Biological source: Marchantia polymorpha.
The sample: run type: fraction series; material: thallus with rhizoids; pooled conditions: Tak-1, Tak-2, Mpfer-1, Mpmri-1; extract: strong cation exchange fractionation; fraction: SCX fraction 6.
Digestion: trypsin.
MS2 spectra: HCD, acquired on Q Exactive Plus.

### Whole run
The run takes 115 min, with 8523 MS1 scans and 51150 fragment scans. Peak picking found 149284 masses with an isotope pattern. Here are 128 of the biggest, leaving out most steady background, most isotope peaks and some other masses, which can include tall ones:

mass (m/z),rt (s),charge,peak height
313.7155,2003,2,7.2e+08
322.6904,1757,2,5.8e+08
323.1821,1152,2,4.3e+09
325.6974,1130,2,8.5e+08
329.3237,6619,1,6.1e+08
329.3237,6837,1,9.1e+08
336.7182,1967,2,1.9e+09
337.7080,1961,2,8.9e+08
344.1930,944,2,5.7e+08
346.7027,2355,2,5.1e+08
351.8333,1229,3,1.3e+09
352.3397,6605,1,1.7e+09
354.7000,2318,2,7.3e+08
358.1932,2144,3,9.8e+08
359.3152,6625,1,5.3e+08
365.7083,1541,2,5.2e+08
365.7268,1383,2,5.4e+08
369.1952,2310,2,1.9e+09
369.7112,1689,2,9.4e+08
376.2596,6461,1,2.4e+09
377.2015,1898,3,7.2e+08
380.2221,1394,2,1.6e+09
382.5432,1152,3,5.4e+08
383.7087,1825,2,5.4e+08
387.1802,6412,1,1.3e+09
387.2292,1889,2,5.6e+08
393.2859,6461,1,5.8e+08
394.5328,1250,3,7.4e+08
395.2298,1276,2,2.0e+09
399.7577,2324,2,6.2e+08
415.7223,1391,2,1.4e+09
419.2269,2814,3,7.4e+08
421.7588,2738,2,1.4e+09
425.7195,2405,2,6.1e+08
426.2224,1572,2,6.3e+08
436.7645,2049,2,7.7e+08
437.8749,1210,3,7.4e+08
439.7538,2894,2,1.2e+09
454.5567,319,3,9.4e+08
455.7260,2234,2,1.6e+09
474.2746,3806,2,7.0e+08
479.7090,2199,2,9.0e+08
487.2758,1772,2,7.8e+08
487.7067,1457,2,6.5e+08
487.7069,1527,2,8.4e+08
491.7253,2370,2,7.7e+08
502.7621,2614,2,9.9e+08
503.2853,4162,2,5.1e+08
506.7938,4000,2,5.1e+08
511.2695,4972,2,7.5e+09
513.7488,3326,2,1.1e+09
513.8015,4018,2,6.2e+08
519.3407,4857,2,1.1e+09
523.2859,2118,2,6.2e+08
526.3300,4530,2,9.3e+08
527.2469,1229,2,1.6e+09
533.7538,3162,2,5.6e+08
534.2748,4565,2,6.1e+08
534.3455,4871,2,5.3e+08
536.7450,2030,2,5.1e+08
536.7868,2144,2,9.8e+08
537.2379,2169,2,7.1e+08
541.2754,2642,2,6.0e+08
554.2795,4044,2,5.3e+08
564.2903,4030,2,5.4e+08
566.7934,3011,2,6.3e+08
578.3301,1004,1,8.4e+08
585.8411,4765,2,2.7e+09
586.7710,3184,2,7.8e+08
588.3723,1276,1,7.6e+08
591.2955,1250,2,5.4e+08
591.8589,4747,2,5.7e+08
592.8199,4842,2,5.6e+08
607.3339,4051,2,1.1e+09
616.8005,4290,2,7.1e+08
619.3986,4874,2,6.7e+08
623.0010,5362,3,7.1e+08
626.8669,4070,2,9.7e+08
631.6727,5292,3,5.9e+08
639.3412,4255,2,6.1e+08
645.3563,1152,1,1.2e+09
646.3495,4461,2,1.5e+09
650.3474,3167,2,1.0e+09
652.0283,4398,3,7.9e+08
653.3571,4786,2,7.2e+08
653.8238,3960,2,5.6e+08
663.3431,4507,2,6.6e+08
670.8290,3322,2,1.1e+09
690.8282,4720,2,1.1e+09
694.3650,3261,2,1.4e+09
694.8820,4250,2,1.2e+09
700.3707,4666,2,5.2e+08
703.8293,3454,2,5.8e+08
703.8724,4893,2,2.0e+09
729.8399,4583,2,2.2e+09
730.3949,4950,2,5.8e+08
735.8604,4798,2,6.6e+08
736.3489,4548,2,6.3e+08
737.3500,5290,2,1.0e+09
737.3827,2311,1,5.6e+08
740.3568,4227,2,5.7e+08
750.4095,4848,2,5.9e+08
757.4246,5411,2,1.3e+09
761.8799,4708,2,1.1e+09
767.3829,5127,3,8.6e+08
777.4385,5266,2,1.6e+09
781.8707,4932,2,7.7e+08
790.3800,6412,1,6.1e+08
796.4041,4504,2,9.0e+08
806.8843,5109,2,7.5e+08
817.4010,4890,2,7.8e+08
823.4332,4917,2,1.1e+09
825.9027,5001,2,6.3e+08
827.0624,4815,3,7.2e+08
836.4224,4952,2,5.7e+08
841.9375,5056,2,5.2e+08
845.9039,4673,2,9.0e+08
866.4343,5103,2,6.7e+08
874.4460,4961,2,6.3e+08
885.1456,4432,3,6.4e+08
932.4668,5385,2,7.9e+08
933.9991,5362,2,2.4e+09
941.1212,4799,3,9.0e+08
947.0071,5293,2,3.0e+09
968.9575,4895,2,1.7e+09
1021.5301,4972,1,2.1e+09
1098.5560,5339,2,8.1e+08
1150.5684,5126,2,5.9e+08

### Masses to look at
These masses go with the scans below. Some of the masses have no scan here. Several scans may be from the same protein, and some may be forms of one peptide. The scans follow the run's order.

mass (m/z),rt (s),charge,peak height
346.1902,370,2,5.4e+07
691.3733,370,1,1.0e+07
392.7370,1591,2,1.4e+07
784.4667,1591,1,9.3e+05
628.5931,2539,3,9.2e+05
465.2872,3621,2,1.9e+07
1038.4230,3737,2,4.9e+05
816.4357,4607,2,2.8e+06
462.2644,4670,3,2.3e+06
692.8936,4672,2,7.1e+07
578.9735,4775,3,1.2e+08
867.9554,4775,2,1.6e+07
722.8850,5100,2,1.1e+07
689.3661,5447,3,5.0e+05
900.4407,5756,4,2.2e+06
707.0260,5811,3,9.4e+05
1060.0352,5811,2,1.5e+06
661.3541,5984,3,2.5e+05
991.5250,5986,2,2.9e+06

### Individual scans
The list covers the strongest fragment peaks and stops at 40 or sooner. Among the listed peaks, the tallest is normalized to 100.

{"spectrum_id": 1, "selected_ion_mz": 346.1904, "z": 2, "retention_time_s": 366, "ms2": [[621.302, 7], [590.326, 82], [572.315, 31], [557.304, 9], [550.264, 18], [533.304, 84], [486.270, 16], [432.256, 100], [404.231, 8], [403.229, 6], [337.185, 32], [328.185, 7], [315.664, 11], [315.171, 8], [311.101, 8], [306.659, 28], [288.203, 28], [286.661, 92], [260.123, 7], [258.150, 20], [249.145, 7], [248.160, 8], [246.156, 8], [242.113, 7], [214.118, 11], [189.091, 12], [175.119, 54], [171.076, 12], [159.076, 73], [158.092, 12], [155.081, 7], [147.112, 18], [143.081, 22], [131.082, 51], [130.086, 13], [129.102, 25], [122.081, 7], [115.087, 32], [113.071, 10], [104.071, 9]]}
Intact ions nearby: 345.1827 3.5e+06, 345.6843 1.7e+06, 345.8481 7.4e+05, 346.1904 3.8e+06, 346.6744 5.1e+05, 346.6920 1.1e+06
ID: TGTSGLR
Posterior probability: 95%
Lower-ranked matches: nothing close
Peak identities: y4 at 432.256 | y6-H2O++ at 286.661 | y5 at 533.304 | y6 at 590.326 | b2 at 159.076 | y1 at 175.119 | a2 at 131.082 | parent-H2O++ at 337.185 | y6-H2O at 572.315 | y2 at 288.203 | y5-H2O++ at 258.150 | y1-NH3 at 158.092 | b3 at 260.123 | b3-H2O at 242.113

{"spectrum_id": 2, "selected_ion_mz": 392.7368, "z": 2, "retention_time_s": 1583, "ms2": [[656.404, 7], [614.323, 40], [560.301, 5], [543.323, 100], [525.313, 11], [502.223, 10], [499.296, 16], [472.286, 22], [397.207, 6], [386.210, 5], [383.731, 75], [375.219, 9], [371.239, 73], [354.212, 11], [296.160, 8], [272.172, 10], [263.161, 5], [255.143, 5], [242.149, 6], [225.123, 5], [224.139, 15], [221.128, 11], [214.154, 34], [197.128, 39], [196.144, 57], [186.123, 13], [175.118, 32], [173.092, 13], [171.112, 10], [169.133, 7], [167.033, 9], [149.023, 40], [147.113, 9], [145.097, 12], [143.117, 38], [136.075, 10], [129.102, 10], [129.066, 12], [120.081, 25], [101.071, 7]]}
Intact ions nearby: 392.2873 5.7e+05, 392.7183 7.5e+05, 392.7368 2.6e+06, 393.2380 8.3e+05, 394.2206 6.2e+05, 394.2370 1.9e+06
ID: QIATPVR
Posterior probability: 99%
Lower-ranked matches: nothing close
Peak identities: y5 at 543.323 | parent-H2O++ at 383.731 | y3 at 371.239 | int(PV) at 197.128 | a2 at 214.154 | y1 at 175.118 | y4 at 472.286 | b2-H2O at 224.139 | int(AT) at 173.092 | int(AT-CO) at 145.097 | y3-NH3 at 354.212 | y5-H2O at 525.313 | b3-NH3 at 296.160 | y6 at 656.404 | a1 at 101.071 | int(PV-CO) at 169.133 | b2 at 242.149 | b4-NH3 at 397.207 | b2-NH3 at 225.123 | y5-H2O++ at 263.161

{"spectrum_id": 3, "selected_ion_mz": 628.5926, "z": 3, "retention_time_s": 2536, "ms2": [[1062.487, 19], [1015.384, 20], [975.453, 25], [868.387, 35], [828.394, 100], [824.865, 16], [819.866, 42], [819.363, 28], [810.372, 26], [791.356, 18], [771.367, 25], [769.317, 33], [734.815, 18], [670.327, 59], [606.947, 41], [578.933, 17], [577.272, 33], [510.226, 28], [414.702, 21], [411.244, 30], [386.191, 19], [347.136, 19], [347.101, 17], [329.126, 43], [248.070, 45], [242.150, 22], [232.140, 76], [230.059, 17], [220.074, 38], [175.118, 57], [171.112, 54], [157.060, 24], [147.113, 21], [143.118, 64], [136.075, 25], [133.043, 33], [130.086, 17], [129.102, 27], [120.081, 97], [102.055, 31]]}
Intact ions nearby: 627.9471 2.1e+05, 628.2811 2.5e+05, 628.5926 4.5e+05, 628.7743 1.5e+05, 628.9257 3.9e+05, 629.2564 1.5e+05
ID: C[Carbamidomethyl]SVC[Carbamidomethyl]GEESFGTGSDHVR
Posterior probability: 99%
Lower-ranked matches: nothing close
Peak identities: y8 at 828.394 | F immonium at 120.081 | y6 at 670.327 | y1 at 175.118 | b2 at 248.070 | b3-H2O at 329.126 | a2 at 220.074 | y14++ at 769.317 | a1 at 133.043 | E immonium at 102.055 | y3 at 411.244 | y8-H2O at 810.372 | y7 at 771.367 | y9 at 975.453 | y8++ at 414.702 | y7++ at 386.191 | b3 at 347.136 | y10 at 1062.487 | b2-H2O at 230.059 | int(C[Carbamidomethyl]GE) at 347.101

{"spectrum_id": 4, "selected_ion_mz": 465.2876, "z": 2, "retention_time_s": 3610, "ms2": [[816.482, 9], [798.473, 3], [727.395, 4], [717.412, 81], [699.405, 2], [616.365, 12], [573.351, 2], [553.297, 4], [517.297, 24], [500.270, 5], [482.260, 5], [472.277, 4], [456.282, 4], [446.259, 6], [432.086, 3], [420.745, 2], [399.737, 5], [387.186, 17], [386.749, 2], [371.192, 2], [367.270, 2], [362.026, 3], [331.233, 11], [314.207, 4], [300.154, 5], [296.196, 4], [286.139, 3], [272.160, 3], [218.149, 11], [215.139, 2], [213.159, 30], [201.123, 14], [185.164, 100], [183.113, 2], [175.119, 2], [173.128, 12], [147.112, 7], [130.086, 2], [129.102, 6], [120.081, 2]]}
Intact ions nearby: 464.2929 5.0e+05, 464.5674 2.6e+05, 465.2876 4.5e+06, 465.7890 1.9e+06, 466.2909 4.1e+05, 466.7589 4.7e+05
ID: LVTVADIAK
Posterior probability: 99%
Lower-ranked matches: nothing close
Peak identities: a2 at 185.164 | y7 at 717.412 | b2 at 213.159 | y5 at 517.297 | int(TVAD) at 387.186 | y2-NH3 at 201.123 | y6 at 616.365 | y3 at 331.233 | y2 at 218.149 | y8 at 816.482 | y1 at 147.112 | y4 at 446.259 | y1-H2O at 129.102 | y5-NH3 at 500.270 | int(ADI) at 300.154 | y8-H2O++ at 399.737 | parent-H2O++ at 456.282 | b3-H2O at 296.196 | b3 at 314.207 | int(TVA) at 272.160 | y8-H2O at 798.473 | int(VAD) at 286.139 | y1-NH3 at 130.086 | int(ADIA) at 371.192 | y7-H2O at 699.405

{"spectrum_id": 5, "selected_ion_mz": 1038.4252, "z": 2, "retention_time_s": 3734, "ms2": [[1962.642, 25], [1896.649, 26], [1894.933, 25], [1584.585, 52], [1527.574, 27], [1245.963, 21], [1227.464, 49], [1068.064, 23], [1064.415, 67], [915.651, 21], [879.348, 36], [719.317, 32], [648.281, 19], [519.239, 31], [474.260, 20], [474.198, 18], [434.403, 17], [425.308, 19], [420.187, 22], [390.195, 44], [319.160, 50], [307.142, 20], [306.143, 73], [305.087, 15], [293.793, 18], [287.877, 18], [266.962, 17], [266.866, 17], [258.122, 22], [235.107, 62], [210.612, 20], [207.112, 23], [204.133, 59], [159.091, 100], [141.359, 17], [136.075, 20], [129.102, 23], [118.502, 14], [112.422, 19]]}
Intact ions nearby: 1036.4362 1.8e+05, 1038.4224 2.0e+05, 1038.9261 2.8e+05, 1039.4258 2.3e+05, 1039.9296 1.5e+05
ID: AYAWGGNEYGQC[Carbamidomethyl]AEEADGK
Posterior probability: 99%
Lower-ranked matches: nothing close
Peak identities: W immonium at 159.091 | b3 at 306.143 | b2 at 235.107 | y2 at 204.133 | y3 at 319.160 | y4 at 390.195 | y8 at 879.348 | y7 at 719.317 | y5 at 519.239 | a2 at 207.112 | y1-H2O at 129.102 | int(AW) at 258.122 | Y immonium at 136.075 | y6 at 648.281

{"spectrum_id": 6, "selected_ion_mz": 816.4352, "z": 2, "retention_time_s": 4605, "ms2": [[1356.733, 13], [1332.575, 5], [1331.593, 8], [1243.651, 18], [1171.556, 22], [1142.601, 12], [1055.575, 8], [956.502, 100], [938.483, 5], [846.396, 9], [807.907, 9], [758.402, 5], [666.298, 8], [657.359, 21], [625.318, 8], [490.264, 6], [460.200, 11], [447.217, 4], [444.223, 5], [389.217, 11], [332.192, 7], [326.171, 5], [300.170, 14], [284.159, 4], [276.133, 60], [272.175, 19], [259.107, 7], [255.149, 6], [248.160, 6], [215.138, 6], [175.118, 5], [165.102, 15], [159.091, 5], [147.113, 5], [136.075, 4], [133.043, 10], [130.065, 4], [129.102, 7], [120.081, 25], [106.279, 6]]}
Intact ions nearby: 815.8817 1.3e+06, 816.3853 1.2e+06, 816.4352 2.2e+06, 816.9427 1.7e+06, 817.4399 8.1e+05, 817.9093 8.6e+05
ID: FQITSVPTTPIDGQK
Posterior probability: 99%
Lower-ranked matches: nothing close
Peak identities: y9 at 956.502 | b2 at 276.133 | F immonium at 120.081 | y6 at 657.359 | y12 at 1243.651 | y13 at 1356.733 | y11 at 1142.601 | b3 at 389.217 | y10 at 1055.575 | int(PTTPID) at 625.318 | y3 at 332.192 | b2-NH3 at 259.107 | y1-H2O at 129.102 | b4 at 490.264 | int(IT) at 215.138 | y1 at 147.113 | y9-H2O at 938.483 | y7 at 758.402 | int(PID) at 326.171 | y4 at 447.217 | int(SVP) at 284.159

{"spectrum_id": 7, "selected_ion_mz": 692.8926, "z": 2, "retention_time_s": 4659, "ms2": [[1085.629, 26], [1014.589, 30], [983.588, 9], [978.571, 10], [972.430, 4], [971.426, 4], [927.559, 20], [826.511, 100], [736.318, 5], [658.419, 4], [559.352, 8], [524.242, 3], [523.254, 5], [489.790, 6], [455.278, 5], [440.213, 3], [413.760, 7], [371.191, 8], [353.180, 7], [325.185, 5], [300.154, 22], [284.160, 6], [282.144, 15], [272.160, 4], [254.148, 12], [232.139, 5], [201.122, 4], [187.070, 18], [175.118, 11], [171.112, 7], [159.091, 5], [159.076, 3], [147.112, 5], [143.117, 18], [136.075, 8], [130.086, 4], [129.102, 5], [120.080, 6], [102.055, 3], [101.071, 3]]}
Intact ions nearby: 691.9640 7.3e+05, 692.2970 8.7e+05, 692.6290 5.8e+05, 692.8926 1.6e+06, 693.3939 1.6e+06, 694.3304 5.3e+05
ID: EGIASTPAVSAIIR
Posterior probability: 99%
Lower-ranked matches: nothing close
Peak identities: y8 at 826.511 | y10 at 1014.589 | y11 at 1085.629 | b3 at 300.154 | y9 at 927.559 | b2 at 187.070 | int(GI-CO) at 143.117 | b3-H2O at 282.144 | y1 at 175.118 | y5 at 559.352 | b4 at 371.191 | b4-H2O at 353.180 | int(GI) at 171.112 | y8++ at 413.760 | y9-H2O++ at 455.278 | a3 at 272.160 | y6 at 658.419 | b5-H2O at 440.213 | a1 at 102.055 | a2 at 159.076

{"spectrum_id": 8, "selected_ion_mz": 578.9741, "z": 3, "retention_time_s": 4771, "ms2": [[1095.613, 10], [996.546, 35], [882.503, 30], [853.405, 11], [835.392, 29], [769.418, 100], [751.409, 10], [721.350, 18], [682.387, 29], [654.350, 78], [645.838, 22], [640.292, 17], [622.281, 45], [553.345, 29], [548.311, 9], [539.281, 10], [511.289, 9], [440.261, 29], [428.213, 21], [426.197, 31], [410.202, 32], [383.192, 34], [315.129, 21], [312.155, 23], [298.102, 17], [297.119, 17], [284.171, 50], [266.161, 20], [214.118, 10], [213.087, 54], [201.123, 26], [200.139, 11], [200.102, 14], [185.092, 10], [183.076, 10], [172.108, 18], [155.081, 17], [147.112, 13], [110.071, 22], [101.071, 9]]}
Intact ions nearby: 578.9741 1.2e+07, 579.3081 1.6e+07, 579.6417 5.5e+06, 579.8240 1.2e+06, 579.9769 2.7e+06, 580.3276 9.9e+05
ID: QADIPDVNLSELGVHK
Posterior probability: 99%
Lower-ranked matches: nothing close
Peak identities: y7 at 769.418 | y12++ at 654.350 | int(PD) at 213.087 | y2 at 284.171 | b6-H2O at 622.281 | y9 at 996.546 | b4-H2O at 410.202 | int(PDVN) at 426.197 | y8 at 882.503 | y5 at 553.345 | b8-H2O at 835.392 | y6 at 682.387 | y4 at 440.261 | int(LS) at 201.123 | int(PDV) at 312.155 | H immonium at 110.071 | y12-NH3++ at 645.838 | b3 at 315.129 | b4 at 428.213 | y2-H2O at 266.161 | a2 at 172.108 | b7-H2O at 721.350 | b3-H2O at 297.119 | b6 at 640.292 | b3-NH3 at 298.102 | b2 at 200.102 | y1 at 147.112 | b8 at 853.405 | int(PDVNL) at 539.281 | b2-NH3 at 183.076 | int(PD-CO) at 185.092 | y7-H2O at 751.409 | y10 at 1095.613 | int(VN) at 214.118 | a1 at 101.071 | y10++ at 548.311

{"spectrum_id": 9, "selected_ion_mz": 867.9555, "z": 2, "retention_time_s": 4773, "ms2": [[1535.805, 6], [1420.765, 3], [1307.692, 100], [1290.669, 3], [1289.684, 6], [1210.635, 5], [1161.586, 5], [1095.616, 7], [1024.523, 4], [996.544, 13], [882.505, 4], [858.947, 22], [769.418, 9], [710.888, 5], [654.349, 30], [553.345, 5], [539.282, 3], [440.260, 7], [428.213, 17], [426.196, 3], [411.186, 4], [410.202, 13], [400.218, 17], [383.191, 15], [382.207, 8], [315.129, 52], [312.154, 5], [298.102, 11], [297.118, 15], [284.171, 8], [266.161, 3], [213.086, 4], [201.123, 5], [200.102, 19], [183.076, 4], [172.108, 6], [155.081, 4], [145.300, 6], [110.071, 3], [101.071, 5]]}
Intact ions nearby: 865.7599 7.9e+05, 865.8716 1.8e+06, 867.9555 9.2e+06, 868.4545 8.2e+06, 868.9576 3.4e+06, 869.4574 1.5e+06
The same neutral mass as scan 8, at another charge and at about the same time. Recurring here: scan 8's y2, y4, y5, y7, y8, y9, y10 and y12++.
ID: QADIPDVNLSELGVHK
Posterior probability: 99%
Lower-ranked matches: nothing close
Peak identities: y12 at 1307.692 | b3 at 315.129 | y12++ at 654.349 | parent-H2O++ at 858.947 | b2 at 200.102 | a4 at 400.218 | b4 at 428.213 | b3-H2O at 297.118 | y9 at 996.544 | b4-H2O at 410.202 | b3-NH3 at 298.102 | y7 at 769.418 | y2 at 284.171 | y10 at 1095.616 | y4 at 440.260 | y12-H2O at 1289.684 | y14 at 1535.805 | a2 at 172.108 | y5 at 553.345 | y11 at 1210.635 | int(LS) at 201.123 | a1 at 101.071 | int(PDV) at 312.154 | y13++ at 710.888 | b2-NH3 at 183.076 | y8 at 882.505 | int(PD) at 213.086 | b4-NH3 at 411.186 | y12-NH3 at 1290.669 | y2-H2O at 266.161 | int(PDVN) at 426.196 | int(PDVNL) at 539.282 | y13 at 1420.765 | H immonium at 110.071

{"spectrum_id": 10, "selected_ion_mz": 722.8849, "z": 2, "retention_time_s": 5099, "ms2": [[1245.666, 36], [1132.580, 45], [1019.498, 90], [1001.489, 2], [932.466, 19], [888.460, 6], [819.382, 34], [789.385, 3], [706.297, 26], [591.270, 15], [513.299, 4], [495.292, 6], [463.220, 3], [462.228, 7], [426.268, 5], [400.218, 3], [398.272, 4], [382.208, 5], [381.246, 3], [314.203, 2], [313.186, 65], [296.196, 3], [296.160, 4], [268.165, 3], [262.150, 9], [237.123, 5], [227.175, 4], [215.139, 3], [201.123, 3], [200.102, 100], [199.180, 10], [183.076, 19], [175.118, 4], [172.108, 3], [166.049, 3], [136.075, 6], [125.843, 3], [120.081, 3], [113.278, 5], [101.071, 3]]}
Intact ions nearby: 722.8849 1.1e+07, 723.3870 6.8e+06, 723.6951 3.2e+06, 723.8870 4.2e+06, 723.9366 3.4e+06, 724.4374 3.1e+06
ID: AQLISLLDEAESR
Posterior probability: 99%
Lower-ranked matches: nothing close
Peak identities: b2 at 200.102 | y9 at 1019.498 | b3 at 313.186 | y10 at 1132.580 | y11 at 1245.666 | y7 at 819.382 | y6 at 706.297 | y8 at 932.466 | b2-NH3 at 183.076 | y5 at 591.270 | int(LI-CO) at 199.180 | y2 at 262.150 | y4 at 462.228 | b5-H2O at 495.292 | b4 at 426.268 | a4 at 398.272 | int(LI) at 227.175 | b3-NH3 at 296.160 | y1 at 175.118 | b5 at 513.299 | a2 at 172.108 | Q immonium at 101.071 | int(IS) at 201.123 | y9-H2O at 1001.489

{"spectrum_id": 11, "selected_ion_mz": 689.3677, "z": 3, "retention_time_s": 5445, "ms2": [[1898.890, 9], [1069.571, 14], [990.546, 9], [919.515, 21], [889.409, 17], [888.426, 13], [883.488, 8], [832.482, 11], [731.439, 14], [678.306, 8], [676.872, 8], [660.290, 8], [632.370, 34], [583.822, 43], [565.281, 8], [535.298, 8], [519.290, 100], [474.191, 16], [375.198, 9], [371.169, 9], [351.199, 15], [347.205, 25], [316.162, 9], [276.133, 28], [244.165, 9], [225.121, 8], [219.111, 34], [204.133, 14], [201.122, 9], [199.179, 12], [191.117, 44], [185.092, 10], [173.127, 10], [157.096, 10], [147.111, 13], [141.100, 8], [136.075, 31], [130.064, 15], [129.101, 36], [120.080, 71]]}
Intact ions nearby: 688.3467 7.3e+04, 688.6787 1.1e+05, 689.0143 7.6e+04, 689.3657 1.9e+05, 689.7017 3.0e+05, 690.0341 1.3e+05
ID: AFGVSESPLSTASTVIPAFGK
Posterior probability: 99%
Lower-ranked matches: nothing close
Peak identities: y5 at 519.290 | F immonium at 120.080 | a2 at 191.117 | y1-H2O at 129.101 | b2 at 219.111 | y6 at 632.370 | b3 at 276.133 | a4 at 347.205 | y9 at 919.515 | y3 at 351.199 | y7 at 731.439 | y2 at 204.133 | y1 at 147.111 | b9 at 888.426 | y8 at 832.482 | int(LS-CO) at 173.127 | int(SP) at 185.092 | int(GV) at 157.096 | b4 at 375.198 | y10 at 990.546 | int(PAF) at 316.162 | int(LS) at 201.122 | b7-H2O at 660.290 | b7 at 678.306

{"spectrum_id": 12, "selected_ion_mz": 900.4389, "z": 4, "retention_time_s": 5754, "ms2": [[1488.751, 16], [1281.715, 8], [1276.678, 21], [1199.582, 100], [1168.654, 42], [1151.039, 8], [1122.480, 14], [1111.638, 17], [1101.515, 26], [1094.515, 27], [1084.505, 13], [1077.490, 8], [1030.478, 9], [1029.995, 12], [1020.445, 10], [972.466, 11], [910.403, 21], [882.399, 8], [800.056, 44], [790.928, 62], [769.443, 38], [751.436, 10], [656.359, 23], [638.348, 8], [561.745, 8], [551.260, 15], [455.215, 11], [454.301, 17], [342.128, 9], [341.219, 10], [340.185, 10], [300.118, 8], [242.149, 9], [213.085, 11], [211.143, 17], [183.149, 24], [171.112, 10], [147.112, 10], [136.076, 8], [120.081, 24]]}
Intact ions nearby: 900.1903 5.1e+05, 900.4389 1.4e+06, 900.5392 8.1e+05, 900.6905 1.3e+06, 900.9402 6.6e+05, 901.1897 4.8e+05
ID: LGAPEDSIFNGVPLEDFGGGHPDPNLTYAEELVK via the M+1 peak
Posterior probability: 85%
Lower-ranked matches: nothing close
Peak identities: y22++ at 1199.582 | y22+++ at 800.056 | y20++ at 1094.515 | b11 at 1101.515 | F immonium at 120.081 | int(PL-CO) at 183.149 | y11 at 1276.678 | int(PL) at 211.143 | y13 at 1488.751 | b11-NH3 at 1084.505 | y19++ at 1029.995 | int(PLED) at 455.215 | y18++ at 972.466 | int(PD) at 213.085 | b2 at 171.112 | int(PLE) at 340.185 | y1 at 147.112 | b3 at 242.149 | int(PED) at 342.128 | Y immonium at 136.076 | y21++ at 1151.039

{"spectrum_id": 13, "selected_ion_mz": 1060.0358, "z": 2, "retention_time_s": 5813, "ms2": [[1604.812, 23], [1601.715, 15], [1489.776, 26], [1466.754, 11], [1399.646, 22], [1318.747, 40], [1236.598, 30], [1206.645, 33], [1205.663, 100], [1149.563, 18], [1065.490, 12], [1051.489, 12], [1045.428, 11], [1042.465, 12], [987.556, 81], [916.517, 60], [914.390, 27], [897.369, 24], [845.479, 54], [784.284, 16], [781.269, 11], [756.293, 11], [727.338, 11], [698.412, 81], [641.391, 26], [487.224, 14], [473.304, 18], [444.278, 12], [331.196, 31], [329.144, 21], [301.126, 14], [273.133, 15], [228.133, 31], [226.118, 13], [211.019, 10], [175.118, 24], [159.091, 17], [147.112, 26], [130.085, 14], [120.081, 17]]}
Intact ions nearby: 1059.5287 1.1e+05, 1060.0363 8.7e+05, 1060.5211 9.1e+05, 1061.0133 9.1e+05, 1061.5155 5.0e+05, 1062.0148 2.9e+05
ID: VDNWDGNLFAAAFGPAGGVLK
Posterior probability: 99%
Lower-ranked matches: nothing close
Peak identities: y13 at 1205.663 | y8 at 698.412 | y11 at 987.556 | y10 at 916.517 | y9 at 845.479 | y14 at 1318.747 | b8 at 914.390 | y1 at 147.112 | y7 at 641.391 | b8-NH3 at 897.369 | y17 at 1604.812 | b3 at 329.144 | y5 at 473.304 | W immonium at 159.091 | F immonium at 120.081 | b7-NH3 at 784.284 | int(NW-CO) at 273.133 | y1-NH3 at 130.085 | int(NW) at 301.126 | int(GPA) at 226.118
Probable co-eluting peptide: VQSGFTTYSGEGFTVDLPSK, 2+, precursor 1060.51. Ions: b2 at 228.133 | y3 at 331.196 | y4 at 444.278 | y11 at 1149.563 | y12 at 1236.598

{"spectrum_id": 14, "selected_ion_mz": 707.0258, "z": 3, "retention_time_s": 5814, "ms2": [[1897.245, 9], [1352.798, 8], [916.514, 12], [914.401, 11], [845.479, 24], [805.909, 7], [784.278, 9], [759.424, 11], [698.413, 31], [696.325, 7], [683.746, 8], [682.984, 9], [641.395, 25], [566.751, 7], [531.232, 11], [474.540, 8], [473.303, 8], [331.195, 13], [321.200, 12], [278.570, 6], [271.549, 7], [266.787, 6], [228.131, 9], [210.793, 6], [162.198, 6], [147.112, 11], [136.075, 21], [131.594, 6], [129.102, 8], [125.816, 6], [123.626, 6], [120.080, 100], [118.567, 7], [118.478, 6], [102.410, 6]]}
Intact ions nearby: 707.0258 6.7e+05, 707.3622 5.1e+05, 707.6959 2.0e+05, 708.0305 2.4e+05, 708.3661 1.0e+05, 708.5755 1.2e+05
Same neutral mass as scan 13, in a different charge state and at about the same time. Recurring here: scan 13's b8, y1, y5, y7, y8, y9 and y10.
ID: VDNWDGNLFAAAFGPAGGVLK
Posterior probability: 90%
Lower-ranked matches: nothing close
Peak identities: F immonium at 120.080 | y8 at 698.413 | y7 at 641.395 | y9 at 845.479 | y10 at 916.514 | y7++ at 321.200 | b8 at 914.401 | y1 at 147.112 | b7-NH3 at 784.278 | int(NL) at 228.131 | y1-H2O at 129.102 | y5 at 473.303

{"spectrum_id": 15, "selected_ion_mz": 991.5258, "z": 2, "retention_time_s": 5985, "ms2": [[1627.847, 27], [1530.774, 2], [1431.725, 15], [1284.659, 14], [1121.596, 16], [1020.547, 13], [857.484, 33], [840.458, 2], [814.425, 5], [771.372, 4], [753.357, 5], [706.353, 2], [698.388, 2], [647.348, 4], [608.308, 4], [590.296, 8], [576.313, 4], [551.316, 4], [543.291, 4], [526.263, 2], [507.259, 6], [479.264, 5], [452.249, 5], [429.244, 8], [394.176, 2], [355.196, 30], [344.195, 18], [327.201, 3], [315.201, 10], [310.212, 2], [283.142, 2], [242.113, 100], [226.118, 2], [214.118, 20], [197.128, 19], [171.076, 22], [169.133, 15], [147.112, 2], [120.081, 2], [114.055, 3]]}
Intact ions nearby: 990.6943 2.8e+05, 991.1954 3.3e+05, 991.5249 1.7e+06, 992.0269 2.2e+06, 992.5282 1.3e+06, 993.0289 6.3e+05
ID: [Acetyl]-AGALPVFYTYPLAFNPAK
Posterior probability: 99%
Lower-ranked matches: nothing close
Peak identities: b3 at 242.113 | y8 at 857.484 | b4 at 355.196 | y14 at 1627.847 | b2 at 171.076 | a3 at 214.118 | int(PV) at 197.128 | int(PVF) at 344.195 | y10 at 1121.596 | y12 at 1431.725 | int(PV-CO) at 169.133 | y11 at 1284.659 | y9 at 1020.547 | y3 at 315.201 | y4 at 429.244 | int(PVFY) at 507.259 | y14++ at 814.425 | b5 at 452.249 | y5 at 576.313 | y6 at 647.348 | int(PVFYT) at 608.308 | int(PVFYTY) at 771.372 | b6 at 551.316 | int(PLAFN) at 543.291 | b1 at 114.055 | a4 at 327.201 | b7 at 698.388 | y8-NH3 at 840.458 | y1 at 147.112 | int(LPV) at 310.212 | F immonium at 120.081

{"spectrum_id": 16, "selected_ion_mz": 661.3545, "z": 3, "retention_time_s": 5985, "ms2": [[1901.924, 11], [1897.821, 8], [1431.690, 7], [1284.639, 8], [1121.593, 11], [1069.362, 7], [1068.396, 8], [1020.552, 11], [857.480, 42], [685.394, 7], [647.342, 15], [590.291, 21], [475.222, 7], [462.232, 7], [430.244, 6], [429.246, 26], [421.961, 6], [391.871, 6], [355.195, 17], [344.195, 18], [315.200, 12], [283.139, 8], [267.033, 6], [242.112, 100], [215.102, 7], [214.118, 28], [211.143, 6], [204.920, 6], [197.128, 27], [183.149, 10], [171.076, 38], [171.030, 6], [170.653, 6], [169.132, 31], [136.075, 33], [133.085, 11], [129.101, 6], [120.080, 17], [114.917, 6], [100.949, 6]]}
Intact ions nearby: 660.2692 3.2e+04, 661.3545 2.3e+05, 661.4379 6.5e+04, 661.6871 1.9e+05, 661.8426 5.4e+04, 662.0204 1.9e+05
The same neutral mass as scan 15, at another charge and at about the same time. The peaks in common include that scan's b4, y3, y4, y6, y8, y9, y10 and y11.
ID: [Acetyl]-AGALPVFYTYPLAFNPAK
Posterior probability: 99%
Lower-ranked matches: nothing close
Peak identities: b3 at 242.112 | y8 at 857.480 | b2 at 171.076 | Y immonium at 136.075 | int(PV-CO) at 169.132 | a3 at 214.118 | int(PV) at 197.128 | y4 at 429.246 | int(PVF) at 344.195 | b4 at 355.195 | F immonium at 120.080 | y6 at 647.342 | y3 at 315.200 | y9 at 1020.552 | y10 at 1121.593 | int(LP-CO) at 183.149 | y11 at 1284.639 | int(NPA) at 283.139 | int(LP) at 211.143 | y1-H2O at 129.101

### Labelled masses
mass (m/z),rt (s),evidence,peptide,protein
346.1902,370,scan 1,TGTSGLR,PGM1
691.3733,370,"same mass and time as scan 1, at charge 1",TGTSGLR,PGM1
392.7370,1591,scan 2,QIATPVR,RCC1-like domain-containing protein (A0A176VGA7)
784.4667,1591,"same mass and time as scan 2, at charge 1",QIATPVR,RCC1-like domain-containing protein (A0A176VGA7)
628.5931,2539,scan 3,C[Carbamidomethyl]SVC[Carbamidomethyl]GEESFGTGSDHVR,PGM1
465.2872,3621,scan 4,LVTVADIAK,PGM1
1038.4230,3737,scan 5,AYAWGGNEYGQC[Carbamidomethyl]AEEADGK,RCC1-like domain-containing protein (A0A176VGA7)
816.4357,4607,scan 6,FQITSVPTTPIDGQK,PGM1
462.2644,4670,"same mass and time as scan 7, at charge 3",EGIASTPAVSAIIR,PGM1
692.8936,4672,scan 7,EGIASTPAVSAIIR,PGM1
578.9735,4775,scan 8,QADIPDVNLSELGVHK,PGM1
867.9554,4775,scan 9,QADIPDVNLSELGVHK,PGM1
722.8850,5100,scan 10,AQLISLLDEAESR,TCHQD class glutathione S-transferase (A0A176VCP1)
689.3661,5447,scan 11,AFGVSESPLSTASTVIPAFGK,TCHQD class glutathione S-transferase (A0A176VCP1)
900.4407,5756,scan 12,LGAPEDSIFNGVPLEDFGGGHPDPNLTYAEELVK via the M+1 peak,PGM1
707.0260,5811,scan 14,VDNWDGNLFAAAFGPAGGVLK,TCHQD class glutathione S-transferase (A0A176VCP1)
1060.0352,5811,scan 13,VDNWDGNLFAAAFGPAGGVLK,TCHQD class glutathione S-transferase (A0A176VCP1)
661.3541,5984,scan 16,[Acetyl]-AGALPVFYTYPLAFNPAK,TCHQD class glutathione S-transferase (A0A176VCP1)
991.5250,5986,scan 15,[Acetyl]-AGALPVFYTYPLAFNPAK,TCHQD class glutathione S-transferase (A0A176VCP1)

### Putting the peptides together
- Scans 1, 3, 4, 6, 7, 8, 9 and 12: 7 peptides of Phosphoglucomutase 1, chloroplastic (PGM1, A0A2R6W0K6). These scans cover residues 97-118, 185-198, 253-268, 328-361, 457-473 and 501-509 of its 652 residues.
- Scans 2 and 5: 2 peptides of RCC1-like domain-containing protein (AXG93_1765s1010, A0A176VGA7). These scans cover residues 204-222 and 273-279 of its 504 residues.
- Scans 10, 11, 13, 14, 15 and 16: 4 peptides of TCHQD class glutathione S-transferase (AXG93_4101s1090, A0A176VCP1). These scans cover residues 114-131, 213-233, 282-294 and 352-372 of its 382 residues.